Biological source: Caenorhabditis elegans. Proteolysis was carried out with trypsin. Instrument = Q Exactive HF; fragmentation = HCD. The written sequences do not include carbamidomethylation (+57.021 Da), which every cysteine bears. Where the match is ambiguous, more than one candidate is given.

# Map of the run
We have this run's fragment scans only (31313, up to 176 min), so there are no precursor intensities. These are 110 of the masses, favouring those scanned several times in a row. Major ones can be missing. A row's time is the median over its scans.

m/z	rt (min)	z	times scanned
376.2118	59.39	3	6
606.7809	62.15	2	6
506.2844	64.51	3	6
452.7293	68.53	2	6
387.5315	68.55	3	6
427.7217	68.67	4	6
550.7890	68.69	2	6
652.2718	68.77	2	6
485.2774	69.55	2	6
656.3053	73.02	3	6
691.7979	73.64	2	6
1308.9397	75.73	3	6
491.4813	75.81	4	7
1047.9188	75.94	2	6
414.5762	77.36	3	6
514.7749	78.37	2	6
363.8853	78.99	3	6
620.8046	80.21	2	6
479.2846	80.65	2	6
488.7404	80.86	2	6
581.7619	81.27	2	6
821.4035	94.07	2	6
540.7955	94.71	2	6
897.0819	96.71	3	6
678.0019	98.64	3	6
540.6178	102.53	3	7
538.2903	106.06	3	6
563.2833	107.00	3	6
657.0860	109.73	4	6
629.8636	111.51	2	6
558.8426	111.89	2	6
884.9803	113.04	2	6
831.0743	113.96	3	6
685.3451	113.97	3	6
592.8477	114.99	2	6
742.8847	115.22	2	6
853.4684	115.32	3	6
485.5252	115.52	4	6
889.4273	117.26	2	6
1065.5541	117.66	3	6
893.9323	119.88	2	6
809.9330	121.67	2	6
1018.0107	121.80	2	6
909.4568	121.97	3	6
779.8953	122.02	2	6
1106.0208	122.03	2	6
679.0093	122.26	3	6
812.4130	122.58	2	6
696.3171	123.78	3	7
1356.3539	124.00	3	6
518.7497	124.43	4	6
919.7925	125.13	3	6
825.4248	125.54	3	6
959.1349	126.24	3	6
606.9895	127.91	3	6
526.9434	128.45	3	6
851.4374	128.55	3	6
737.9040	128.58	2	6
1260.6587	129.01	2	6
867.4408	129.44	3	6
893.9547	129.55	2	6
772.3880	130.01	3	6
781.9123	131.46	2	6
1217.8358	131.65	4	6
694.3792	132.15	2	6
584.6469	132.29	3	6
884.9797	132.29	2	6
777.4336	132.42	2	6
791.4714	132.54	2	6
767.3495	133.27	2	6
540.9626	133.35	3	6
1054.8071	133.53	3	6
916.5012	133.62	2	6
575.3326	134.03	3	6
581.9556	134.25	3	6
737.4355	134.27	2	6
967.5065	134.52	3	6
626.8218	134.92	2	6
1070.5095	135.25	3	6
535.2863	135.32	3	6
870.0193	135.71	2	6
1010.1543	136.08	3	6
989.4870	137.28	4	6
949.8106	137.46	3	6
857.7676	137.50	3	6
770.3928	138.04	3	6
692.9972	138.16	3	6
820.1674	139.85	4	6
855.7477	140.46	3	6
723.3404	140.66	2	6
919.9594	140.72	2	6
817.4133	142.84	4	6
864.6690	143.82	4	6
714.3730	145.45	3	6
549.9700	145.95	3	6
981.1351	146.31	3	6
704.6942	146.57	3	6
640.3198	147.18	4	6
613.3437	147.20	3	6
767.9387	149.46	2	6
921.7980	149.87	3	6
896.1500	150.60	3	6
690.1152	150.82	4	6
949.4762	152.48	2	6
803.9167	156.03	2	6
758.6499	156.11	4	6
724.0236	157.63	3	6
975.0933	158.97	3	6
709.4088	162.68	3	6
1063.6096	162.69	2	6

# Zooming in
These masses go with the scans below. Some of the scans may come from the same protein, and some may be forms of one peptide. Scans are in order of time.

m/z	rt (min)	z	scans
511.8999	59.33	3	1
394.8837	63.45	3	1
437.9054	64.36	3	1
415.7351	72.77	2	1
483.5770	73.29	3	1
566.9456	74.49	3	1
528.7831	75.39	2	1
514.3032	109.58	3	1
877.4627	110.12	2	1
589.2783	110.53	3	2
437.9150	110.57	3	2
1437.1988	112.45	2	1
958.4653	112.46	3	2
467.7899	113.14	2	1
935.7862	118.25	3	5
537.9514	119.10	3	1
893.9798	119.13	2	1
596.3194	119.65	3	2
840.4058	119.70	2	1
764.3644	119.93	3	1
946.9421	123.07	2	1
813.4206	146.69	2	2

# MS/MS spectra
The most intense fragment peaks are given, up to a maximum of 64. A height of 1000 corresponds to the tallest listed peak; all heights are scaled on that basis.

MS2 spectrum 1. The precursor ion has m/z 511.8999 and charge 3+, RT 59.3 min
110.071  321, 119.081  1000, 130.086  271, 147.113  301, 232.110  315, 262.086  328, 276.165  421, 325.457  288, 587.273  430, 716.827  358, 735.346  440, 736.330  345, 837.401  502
Matched peaks: 147.113 = y1+; 735.346 = y7+; 587.273 = y11++; 716.827 = y13++; 262.086 = b2+; 130.086 = y1-NH3+; 110.071 = imm H
Match: TCVSDVHAEEGTTK, 0.90

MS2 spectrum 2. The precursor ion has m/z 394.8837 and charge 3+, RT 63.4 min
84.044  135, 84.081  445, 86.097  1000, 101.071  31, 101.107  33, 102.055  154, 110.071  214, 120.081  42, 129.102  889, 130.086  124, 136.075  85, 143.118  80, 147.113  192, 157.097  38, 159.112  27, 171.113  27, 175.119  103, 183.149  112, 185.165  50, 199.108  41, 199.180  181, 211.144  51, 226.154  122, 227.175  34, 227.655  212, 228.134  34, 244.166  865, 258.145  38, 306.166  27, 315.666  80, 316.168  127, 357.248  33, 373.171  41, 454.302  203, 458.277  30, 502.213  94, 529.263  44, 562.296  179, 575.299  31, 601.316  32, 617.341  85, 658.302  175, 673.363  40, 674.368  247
Matched peaks: 147.113 = y1+; 244.166 = y2+; 357.248 = y3+; 454.302 = y4+; 227.655 = y4++; 157.097 = b2+; 529.263 = b5+; 658.302 = b6+; 130.086 = y1-NH3+; 226.154 = y2-H2O+; 199.108 = b4-NH3++; 129.102 = a2+; 183.149 = internal PL-CO; 211.144 = internal PL; 258.145 = internal KE; 373.171 = internal KED; 502.213 = internal KEDE; 84.044 = imm E-H2O; 84.081 = imm K-NH3; 86.097 = imm L/I; 101.107 = imm K; 102.055 = imm E
Match: GVKEDEAPLPK, 0.99

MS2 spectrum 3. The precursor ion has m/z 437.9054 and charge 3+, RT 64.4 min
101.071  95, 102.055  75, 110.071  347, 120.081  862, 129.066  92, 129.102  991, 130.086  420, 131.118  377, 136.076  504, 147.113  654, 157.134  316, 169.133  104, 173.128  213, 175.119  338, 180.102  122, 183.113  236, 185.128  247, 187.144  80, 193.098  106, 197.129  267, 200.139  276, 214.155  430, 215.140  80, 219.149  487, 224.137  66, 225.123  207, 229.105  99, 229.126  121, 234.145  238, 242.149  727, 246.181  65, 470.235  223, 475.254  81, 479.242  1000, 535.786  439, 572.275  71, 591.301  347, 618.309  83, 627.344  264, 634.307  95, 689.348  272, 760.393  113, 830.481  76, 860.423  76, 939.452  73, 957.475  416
Matched peaks: 147.113 = y1+; 234.145 = y2+; 475.254 = y5+; 860.423 = y8+; 957.475 = y9+; 479.242 = y9++; 535.786 = y10++; 242.149 = b2+; 129.102 = y1-H2O+; 130.086 = y1-NH3+; 229.126 = y5-H2O++; 470.235 = y9-H2O++; 591.301 = y11-NH3++; 224.137 = b2-H2O+; 225.123 = b2-NH3+; 214.155 = a2+; 101.071 = imm Q
Match: IQIPNRDGPSSK, 0.99

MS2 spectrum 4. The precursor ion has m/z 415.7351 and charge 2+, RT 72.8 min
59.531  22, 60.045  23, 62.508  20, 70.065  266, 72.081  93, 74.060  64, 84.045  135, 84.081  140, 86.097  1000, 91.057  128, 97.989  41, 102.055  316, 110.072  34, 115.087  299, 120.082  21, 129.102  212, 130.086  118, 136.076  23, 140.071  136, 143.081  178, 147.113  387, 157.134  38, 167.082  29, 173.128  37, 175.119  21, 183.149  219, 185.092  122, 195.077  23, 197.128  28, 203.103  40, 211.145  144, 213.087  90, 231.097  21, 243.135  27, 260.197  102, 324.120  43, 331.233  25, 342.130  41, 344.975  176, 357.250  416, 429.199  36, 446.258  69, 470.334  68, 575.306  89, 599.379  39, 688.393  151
Matched peaks: 147.113 = y1+; 260.197 = y2+; 331.233 = y3+; 446.258 = y4+; 575.306 = y5+; 688.393 = y6+; 143.081 = b2+; 129.102 = y1-H2O+; 130.086 = y1-NH3+; 115.087 = a2+; 243.135 = internal LE; 429.199 = internal ALED; 84.045 = imm E-H2O; 84.081 = imm K-NH3; 86.097 = imm L/I; 102.055 = imm E
Match: AALEDAIK, 0.95

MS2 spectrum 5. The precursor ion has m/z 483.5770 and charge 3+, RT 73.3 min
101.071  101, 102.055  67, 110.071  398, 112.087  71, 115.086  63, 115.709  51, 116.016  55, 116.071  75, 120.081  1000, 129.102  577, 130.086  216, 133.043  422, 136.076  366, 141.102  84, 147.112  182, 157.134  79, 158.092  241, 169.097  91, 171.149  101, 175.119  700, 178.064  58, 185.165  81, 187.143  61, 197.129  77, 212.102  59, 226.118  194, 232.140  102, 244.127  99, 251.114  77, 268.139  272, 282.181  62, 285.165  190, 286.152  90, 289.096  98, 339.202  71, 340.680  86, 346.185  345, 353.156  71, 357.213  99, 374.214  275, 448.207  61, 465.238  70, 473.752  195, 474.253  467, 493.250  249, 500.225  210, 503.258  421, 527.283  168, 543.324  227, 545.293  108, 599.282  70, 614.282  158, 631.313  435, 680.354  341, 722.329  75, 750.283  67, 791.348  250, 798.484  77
Matched peaks: 175.119 = y1+; 374.214 = y3+; 503.258 = y4+; 631.313 = y5+; 791.348 = y6+; 244.127 = b2+; 357.213 = b3+; 545.293 = b5+; 158.092 = y1-NH3+; 285.165 = y2-H2O+; 286.152 = y2-NH3+; 614.282 = y5-NH3+; 226.118 = b2-H2O+; 339.202 = b3-H2O+; 527.283 = b5-H2O+; 101.071 = imm Q; 102.055 = imm E; 112.087 = imm R-NH3; 133.043 = imm C(cam)
Match: DKLSTLCQEAQR, 0.99

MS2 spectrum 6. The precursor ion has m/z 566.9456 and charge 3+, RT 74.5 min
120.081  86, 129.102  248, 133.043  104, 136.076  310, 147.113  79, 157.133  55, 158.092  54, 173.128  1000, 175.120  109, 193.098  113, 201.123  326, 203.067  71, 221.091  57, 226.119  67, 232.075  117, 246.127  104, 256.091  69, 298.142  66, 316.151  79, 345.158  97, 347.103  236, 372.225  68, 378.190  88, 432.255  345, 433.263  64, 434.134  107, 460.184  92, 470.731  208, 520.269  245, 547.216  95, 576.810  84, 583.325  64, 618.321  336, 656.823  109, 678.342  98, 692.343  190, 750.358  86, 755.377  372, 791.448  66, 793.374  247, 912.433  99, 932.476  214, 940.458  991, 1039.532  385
Matched peaks: 175.120 = y1+; 432.255 = y4+; 618.321 = y6+; 755.377 = y7+; 378.190 = y7++; 940.458 = y9+; 470.731 = y9++; 1039.532 = y10+; 520.269 = y10++; 576.810 = y11++; 656.823 = y12++; 692.343 = y13++; 793.374 = y15++; 201.123 = b2+; 316.151 = b3+; 547.216 = b5+; 158.092 = y1-NH3+; 298.142 = b3-H2O+; 173.128 = a2+; 203.067 = internal SD; 232.075 = internal AC; 345.158 = internal ACL; 347.103 = internal DAC; 434.134 = internal SDAC; 460.184 = internal DACL; 133.043 = imm C(cam)
Match: ISDACLVGQHADASVR, 0.99

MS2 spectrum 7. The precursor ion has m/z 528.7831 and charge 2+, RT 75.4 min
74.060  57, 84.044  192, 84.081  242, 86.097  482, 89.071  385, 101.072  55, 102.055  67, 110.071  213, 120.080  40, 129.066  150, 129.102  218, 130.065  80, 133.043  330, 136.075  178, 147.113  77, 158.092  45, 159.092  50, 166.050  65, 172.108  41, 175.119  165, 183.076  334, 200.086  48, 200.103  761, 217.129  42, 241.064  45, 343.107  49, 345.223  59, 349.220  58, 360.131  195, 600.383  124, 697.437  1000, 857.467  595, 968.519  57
Matched peaks: 175.119 = y1+; 345.223 = y3+; 600.383 = y6+; 697.437 = y7+; 349.220 = y7++; 857.467 = y8+; 200.103 = b2+; 360.131 = b3+; 158.092 = y1-NH3+; 183.076 = b2-NH3+; 343.107 = b3-NH3+; 172.108 = a2+; 84.044 = imm Q-NH3; 86.097 = imm L/I; 101.072 = imm Q; 133.043 = imm C(cam)
Match: AQCPAALGLR, 0.99

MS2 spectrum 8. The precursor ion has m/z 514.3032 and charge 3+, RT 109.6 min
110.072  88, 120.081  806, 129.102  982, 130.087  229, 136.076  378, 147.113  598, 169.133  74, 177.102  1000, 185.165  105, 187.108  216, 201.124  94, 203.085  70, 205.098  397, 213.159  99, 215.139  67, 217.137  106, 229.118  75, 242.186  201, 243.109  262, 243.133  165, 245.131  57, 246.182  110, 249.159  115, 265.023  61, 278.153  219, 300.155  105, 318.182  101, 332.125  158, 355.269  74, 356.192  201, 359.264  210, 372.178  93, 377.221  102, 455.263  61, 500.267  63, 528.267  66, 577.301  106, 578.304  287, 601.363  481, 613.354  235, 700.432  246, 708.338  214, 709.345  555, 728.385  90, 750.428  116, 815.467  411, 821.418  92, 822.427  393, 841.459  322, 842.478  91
Matched peaks: 147.113 = y1+; 246.182 = y2+; 359.264 = y3+; 601.363 = y5+; 700.432 = y6+; 815.467 = y7+; 242.186 = b2+; 355.269 = b3+; 613.354 = b5+; 841.459 = b7+; 129.102 = y1-H2O+; 130.087 = y1-NH3+; 169.133 = b3-H2O++; 356.192 = internal NQL; 372.178 = internal IEE; 455.263 = internal VNQL; 500.267 = internal KIEE
Match: LKIEELDVNQLVK, 0.99
Likely also present: GFIMAEVMK, 2+, precursor 513.26. Ions: 205.098 = b2+; 278.153 = y2+; 318.182 = b3+; 377.221 = y3+; 577.301 = y5+; 708.338 = y6+

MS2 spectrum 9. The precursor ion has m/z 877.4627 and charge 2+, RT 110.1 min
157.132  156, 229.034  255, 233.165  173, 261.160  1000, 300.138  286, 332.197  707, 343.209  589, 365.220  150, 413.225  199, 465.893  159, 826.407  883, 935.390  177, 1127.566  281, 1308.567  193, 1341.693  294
Matched peaks: 343.209 = y3+; 826.407 = y8+; 1127.566 = y11+; 1341.693 = y13+; 300.138 = b3+; 413.225 = b4+
Match: MPAITLSTLPSPSDPAR, 0.90

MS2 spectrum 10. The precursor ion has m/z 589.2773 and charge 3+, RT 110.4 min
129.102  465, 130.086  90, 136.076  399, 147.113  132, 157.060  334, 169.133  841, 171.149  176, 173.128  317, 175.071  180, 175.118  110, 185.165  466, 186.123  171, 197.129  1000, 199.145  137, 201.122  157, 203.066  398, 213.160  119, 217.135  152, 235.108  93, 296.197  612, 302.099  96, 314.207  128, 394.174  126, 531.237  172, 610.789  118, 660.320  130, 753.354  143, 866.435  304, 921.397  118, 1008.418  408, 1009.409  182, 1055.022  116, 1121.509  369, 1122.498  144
Matched peaks: 147.113 = y1+; 394.174 = y3+; 531.237 = y4+; 921.397 = y7+; 1008.418 = y8+; 1121.509 = y9+; 610.789 = y10++; 660.320 = y11++; 203.066 = b2+; 129.102 = y1-H2O+; 130.086 = y1-NH3+; 175.071 = a2+; 296.197 = internal PVV
Match: SDFPVVLSFENHCSK, 0.99

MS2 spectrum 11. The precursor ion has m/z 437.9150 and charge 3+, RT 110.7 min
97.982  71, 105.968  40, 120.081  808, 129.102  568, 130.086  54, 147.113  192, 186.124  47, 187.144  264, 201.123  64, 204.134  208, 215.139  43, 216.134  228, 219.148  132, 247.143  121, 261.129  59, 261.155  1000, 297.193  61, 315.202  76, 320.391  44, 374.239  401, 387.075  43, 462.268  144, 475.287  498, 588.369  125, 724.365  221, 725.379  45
Matched peaks: 147.113 = y1+; 204.134 = y2+; 261.155 = y3+; 374.239 = y4+; 475.287 = y5+; 588.369 = y6+; 216.134 = b2+; 315.202 = b3+; 462.268 = b4+; 724.365 = b6+; 129.102 = y1-H2O+; 130.086 = y1-NH3+; 186.124 = y2-H2O+; 297.193 = b3-H2O+; 187.144 = internal IT-CO; 215.139 = internal IT; 219.148 = internal VF-CO; 247.143 = internal VF; 120.081 = imm F
Match: SKVFFDITIGGK, 0.99

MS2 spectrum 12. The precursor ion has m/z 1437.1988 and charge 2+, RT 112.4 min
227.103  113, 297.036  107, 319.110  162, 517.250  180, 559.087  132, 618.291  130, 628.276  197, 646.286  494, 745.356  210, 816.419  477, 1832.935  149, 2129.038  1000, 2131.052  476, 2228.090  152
Matched peaks: 816.419 = y8+; 2129.038 = y21+; 2228.090 = y22+; 319.110 = b3+; 517.250 = b5+; 646.286 = b6+; 745.356 = b7+; 628.276 = b6-H2O+; 618.291 = a6+
Match: TGCVVEVPAEDSGSDQVTLIGNAQDLAK, 0.60

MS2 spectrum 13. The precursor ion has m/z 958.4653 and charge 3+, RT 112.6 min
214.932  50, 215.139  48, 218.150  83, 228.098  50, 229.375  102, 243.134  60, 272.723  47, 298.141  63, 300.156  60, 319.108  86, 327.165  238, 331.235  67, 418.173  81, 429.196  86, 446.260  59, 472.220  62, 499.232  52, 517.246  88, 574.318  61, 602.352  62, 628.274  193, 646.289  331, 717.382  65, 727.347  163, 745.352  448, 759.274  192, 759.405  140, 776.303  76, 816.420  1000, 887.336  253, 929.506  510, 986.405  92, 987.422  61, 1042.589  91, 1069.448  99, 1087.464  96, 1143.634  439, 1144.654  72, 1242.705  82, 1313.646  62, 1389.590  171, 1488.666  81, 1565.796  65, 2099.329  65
Matched peaks: 218.150 = y2+; 331.235 = y3+; 446.260 = y4+; 574.318 = y5+; 759.405 = y7+; 816.420 = y8+; 929.506 = y9+; 1042.589 = y10+; 1143.634 = y11+; 1242.705 = y12+; 319.108 = b3+; 418.173 = b4+; 517.246 = b5+; 646.289 = b6+; 745.352 = b7+; 499.232 = b5-H2O+; 628.274 = b6-H2O+; 727.347 = b7-H2O+; 215.139 = internal TL; 298.141 = internal PAE
Match: TGCVVEVPAEDSGSDQVTLIGNAQDLAK, 0.99
Likely also present: ADIEVSCFDYDGIDAVK, 2+, precursor 958.93. Ions: 300.156 = b3+; 429.196 = b4+; 602.352 = y6+; 717.382 = y7+; 1488.666 = y13+

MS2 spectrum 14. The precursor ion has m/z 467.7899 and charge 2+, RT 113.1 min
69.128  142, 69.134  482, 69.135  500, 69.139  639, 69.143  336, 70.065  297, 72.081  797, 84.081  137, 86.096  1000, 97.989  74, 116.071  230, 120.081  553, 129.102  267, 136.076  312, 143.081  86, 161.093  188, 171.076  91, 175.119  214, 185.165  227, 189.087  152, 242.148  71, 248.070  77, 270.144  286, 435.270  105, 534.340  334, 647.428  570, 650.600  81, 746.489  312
Matched peaks: 175.119 = y1+; 435.270 = y3+; 534.340 = y4+; 647.428 = y5+; 746.489 = y6+; 189.087 = b2+; 171.076 = b2-H2O+; 270.144 = b3-H2O+; 161.093 = a2+; 72.081 = imm V; 86.096 = imm L/I; 120.081 = imm F
Match: STVLVFLR, 0.99

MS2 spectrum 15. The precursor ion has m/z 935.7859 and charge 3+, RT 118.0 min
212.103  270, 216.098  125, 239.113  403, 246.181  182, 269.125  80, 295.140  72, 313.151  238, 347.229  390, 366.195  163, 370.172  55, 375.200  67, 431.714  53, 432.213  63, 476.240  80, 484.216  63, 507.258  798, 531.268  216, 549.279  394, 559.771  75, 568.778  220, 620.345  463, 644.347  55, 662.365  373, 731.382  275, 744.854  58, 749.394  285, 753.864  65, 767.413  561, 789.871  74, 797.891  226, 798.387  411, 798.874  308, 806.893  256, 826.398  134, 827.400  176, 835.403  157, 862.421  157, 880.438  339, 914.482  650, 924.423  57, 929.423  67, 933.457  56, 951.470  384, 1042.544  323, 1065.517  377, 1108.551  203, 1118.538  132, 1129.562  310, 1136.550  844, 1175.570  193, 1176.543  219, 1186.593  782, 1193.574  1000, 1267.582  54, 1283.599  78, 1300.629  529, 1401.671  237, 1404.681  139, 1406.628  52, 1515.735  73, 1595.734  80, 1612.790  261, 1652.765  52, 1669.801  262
Matched peaks: 246.181 = y2+; 347.229 = y3+; 507.258 = y4+; 620.345 = y5+; 767.413 = y6+; 914.482 = y7+; 1042.544 = y8+; 1129.562 = y9+; 1186.593 = y10+; 1300.629 = y11+; 1401.671 = y12+; 1515.735 = y13+; 1612.790 = y14+; 806.893 = y14++; 1669.801 = y15+; 835.403 = y15++; 239.113 = b2+; 549.279 = b6+; 662.365 = b7+; 749.394 = b8+; 375.200 = b8++; 880.438 = b9+; 951.470 = b10+; 476.240 = b10++; 1065.517 = b11+; 1136.550 = b12+; 568.778 = b12++; 1193.574 = b13+; 1404.681 = b15+; 1283.599 = y11-NH3+; 797.891 = y14-H2O++; 798.387 = y14-NH3++; 1652.765 = y15-NH3+; 826.398 = y15-H2O++; 531.268 = b6-H2O+; 644.347 = b7-H2O+; 731.382 = b8-H2O+; 366.195 = b8-H2O++; 862.421 = b9-H2O+; 431.714 = b9-H2O++; 933.457 = b10-H2O+; 1118.538 = b12-H2O+; 559.771 = b12-H2O++; 1175.570 = b13-H2O+; 1176.543 = b13-NH3+; 744.854 = b16-NH3++; 1108.551 = a12+; 212.103 = internal PN; 216.098 = internal NT; 269.125 = internal GPN; 295.140 = internal PNT-H2O; 313.151 = internal PNT; 370.172 = internal GPNT; 484.216 = internal PNTNG
Match: HTGPGVLSMANAGPNTNGSQFFLCTVK, 0.99

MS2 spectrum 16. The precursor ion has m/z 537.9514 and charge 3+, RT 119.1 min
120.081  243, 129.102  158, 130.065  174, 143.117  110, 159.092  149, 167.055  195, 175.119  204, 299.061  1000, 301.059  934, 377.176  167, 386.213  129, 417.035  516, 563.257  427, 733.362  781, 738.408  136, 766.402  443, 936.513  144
Matched peaks: 175.119 = y1+; 377.176 = y3+; 563.257 = y4+; 733.362 = y6+; 386.213 = b3+; 766.402 = b6+; 936.513 = b8+; 738.408 = a6+; 159.092 = imm W
Match: TQRPPWIGLWSDR, 0.99

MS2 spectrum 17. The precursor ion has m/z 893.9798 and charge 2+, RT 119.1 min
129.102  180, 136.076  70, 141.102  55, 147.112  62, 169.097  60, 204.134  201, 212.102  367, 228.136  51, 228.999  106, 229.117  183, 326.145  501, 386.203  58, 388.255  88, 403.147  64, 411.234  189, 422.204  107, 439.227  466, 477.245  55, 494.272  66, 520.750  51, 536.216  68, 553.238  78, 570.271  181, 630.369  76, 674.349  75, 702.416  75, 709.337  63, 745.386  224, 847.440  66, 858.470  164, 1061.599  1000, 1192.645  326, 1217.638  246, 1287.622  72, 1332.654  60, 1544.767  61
Matched peaks: 147.112 = y1+; 204.134 = y2+; 388.255 = y4+; 702.416 = y7+; 1061.599 = y10+; 1192.645 = y11+; 709.337 = b7-NH3+; 129.102 = a2+; 326.145 = internal PNN; 386.203 = internal SQVA; 439.227 = internal PNNL; 570.271 = internal PNNLM; 674.349 = internal PYVSQV; 136.076 = imm Y
Match: GVPNNLMPYVSQVAIGK, 0.90

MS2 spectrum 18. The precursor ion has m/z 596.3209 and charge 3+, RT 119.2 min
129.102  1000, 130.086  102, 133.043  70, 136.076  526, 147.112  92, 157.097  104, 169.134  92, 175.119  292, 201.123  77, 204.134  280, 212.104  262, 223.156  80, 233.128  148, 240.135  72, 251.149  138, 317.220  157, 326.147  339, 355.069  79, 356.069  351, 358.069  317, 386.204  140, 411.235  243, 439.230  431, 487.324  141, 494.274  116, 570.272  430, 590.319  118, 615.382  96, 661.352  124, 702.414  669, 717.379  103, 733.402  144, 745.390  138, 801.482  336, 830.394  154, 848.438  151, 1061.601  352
The same neutral mass as scan 17, in a different charge state and at about the same time. The peaks in common include that scan's y1+, y2+, y7+ and y10+.
Matched peaks: 147.112 = y1+; 204.134 = y2+; 317.220 = y3+; 487.324 = y5+; 615.382 = y6+; 702.414 = y7+; 801.482 = y8+; 1061.601 = y10+; 157.097 = b2+; 130.086 = y1-NH3+; 129.102 = a2+; 590.319 = prec-H2O+++; 212.104 = internal PN; 326.147 = internal PNN; 386.204 = internal SQVA; 439.230 = internal PNNL; 570.272 = internal PNNLM; 136.076 = imm Y
Match: GVPNNLMPYVSQVAIGK, 0.99

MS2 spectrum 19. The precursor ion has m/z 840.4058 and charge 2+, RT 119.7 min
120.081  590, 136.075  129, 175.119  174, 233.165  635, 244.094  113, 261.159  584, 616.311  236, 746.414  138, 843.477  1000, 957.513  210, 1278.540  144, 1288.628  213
Matched peaks: 175.119 = y1+; 746.414 = y6+; 843.477 = y7+; 957.513 = y8+; 1288.628 = y11+; 261.159 = b2+; 233.165 = a2+; 244.094 = internal EN; 120.081 = imm F
Match: FLMSDENPPVFLDR, 0.90

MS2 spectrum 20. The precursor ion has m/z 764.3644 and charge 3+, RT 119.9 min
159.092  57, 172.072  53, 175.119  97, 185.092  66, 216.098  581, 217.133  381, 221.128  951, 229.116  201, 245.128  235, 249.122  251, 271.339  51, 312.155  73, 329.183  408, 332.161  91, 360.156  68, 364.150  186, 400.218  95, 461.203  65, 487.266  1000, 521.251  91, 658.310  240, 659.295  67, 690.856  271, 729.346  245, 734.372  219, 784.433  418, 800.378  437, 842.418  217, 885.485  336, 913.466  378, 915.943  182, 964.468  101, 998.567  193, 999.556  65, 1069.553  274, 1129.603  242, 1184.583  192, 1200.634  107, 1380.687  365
Matched peaks: 175.119 = y1+; 521.251 = y4+; 658.310 = y5+; 729.346 = y6+; 800.378 = y7+; 913.466 = y8+; 1069.553 = y10+; 1184.583 = y11+; 690.856 = y13++; 734.372 = y14++; 842.418 = y16++; 915.943 = y17++; 964.468 = y18++; 249.122 = b2+; 364.150 = b3+; 461.203 = b4+; 221.128 = a2+; 185.092 = internal SP; 217.133 = internal PF-CO; 245.128 = internal PF; 312.155 = internal PVD; 332.161 = internal PFS; 360.156 = internal FDP
Match: TFDPFSESPVDGVIAAHCSVR, 0.99

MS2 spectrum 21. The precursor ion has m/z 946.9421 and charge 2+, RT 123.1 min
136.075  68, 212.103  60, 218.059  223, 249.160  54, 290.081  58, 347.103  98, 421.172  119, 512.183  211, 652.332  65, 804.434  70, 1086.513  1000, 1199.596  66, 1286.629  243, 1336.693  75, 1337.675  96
Matched peaks: 652.332 = y5+; 1086.513 = y9+; 1199.596 = y10+; 1286.629 = y11+; 218.059 = b2+; 347.103 = b3+; 290.081 = internal CE; 136.075 = imm Y
Match: GCEFLSIPSSYYDNLK, 0.90

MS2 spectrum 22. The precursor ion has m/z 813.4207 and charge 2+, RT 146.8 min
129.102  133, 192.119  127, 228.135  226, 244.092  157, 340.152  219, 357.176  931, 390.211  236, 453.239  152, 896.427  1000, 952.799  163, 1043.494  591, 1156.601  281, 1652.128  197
Matched peaks: 390.211 = y3+; 896.427 = y7+; 1043.494 = y8+; 228.135 = b2+; 357.176 = b3+; 340.152 = b3-NH3+; 453.239 = b4-NH3+; 244.092 = internal NE
Match: LNEILFPFFDSQR, 0.99

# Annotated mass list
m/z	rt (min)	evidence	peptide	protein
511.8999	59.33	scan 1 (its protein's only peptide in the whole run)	TCVSDVHAEEGTTK	C27F2.10 (rests on one peptide)
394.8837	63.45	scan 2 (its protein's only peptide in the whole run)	GVKEDEAPLPK	klc-2 (rests on one peptide)
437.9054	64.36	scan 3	IQIPNRDGPSSK	vgln-1
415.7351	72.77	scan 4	AALEDAIK	vgln-1
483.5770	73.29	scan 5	DKLSTLCQEAQR	F07F6.4
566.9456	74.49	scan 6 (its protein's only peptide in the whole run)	ISDACLVGQHADASVR	npp-12 (rests on one peptide)
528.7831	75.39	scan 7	AQCPAALGLR	elb-1
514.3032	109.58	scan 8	LKIEELDVNQLVK	pas-7
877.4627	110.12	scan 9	MPAITLSTLPSPSDPAR	nra-2
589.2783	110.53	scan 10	SDFPVVLSFENHCSK	egl-8
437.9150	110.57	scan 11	SKVFFDITIGGK	cyn-3
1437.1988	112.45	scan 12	TGCVVEVPAEDSGSDQVTLIGNAQDLAK (uncertain)	vgln-1, if the peptide is right
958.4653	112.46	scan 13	TGCVVEVPAEDSGSDQVTLIGNAQDLAK	vgln-1
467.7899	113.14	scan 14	STVLVFLR	imb-3
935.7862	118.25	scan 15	HTGPGVLSMANAGPNTNGSQFFLCTVK	cyn-3 (or a close relative)
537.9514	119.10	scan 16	TQRPPWIGLWSDR	nduf-11
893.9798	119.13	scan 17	GVPNNLMPYVSQVAIGK	gale-1
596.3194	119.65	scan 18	GVPNNLMPYVSQVAIGK	gale-1
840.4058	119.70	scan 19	FLMSDENPPVFLDR	egl-8
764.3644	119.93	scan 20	TFDPFSESPVDGVIAAHCSVR	egl-8
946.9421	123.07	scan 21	GCEFLSIPSSYYDNLK	hpd-1
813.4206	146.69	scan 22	LNEILFPFFDSQR	egl-8

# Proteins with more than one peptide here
- Scans 3, 4 and 13: 3 peptides of K Homology domain-containing protein (vgln-1, Q17832). These scans cover residues 169-180, 309-336 and 771-778 of its 1220 residues. Scan 12 may belong here too.
- Scans 10, 19, 20 and 22: 4 peptides of 1-phosphatidylinositol 4,5-bisphosphate phosphodiesterase beta egl-8 (egl-8, G5EBH0). These scans cover residues 282-294, 322-335, 428-442 and 879-899 of its 1431 residues.
- Scans 11 and 15: 2 peptides of Peptidyl-prolyl cis-trans isomerase 3 (cyn-3, P52011). These scans cover residues 4-15 and 99-125 of its 173 residues. 1 of the peptides could also come from a close relative.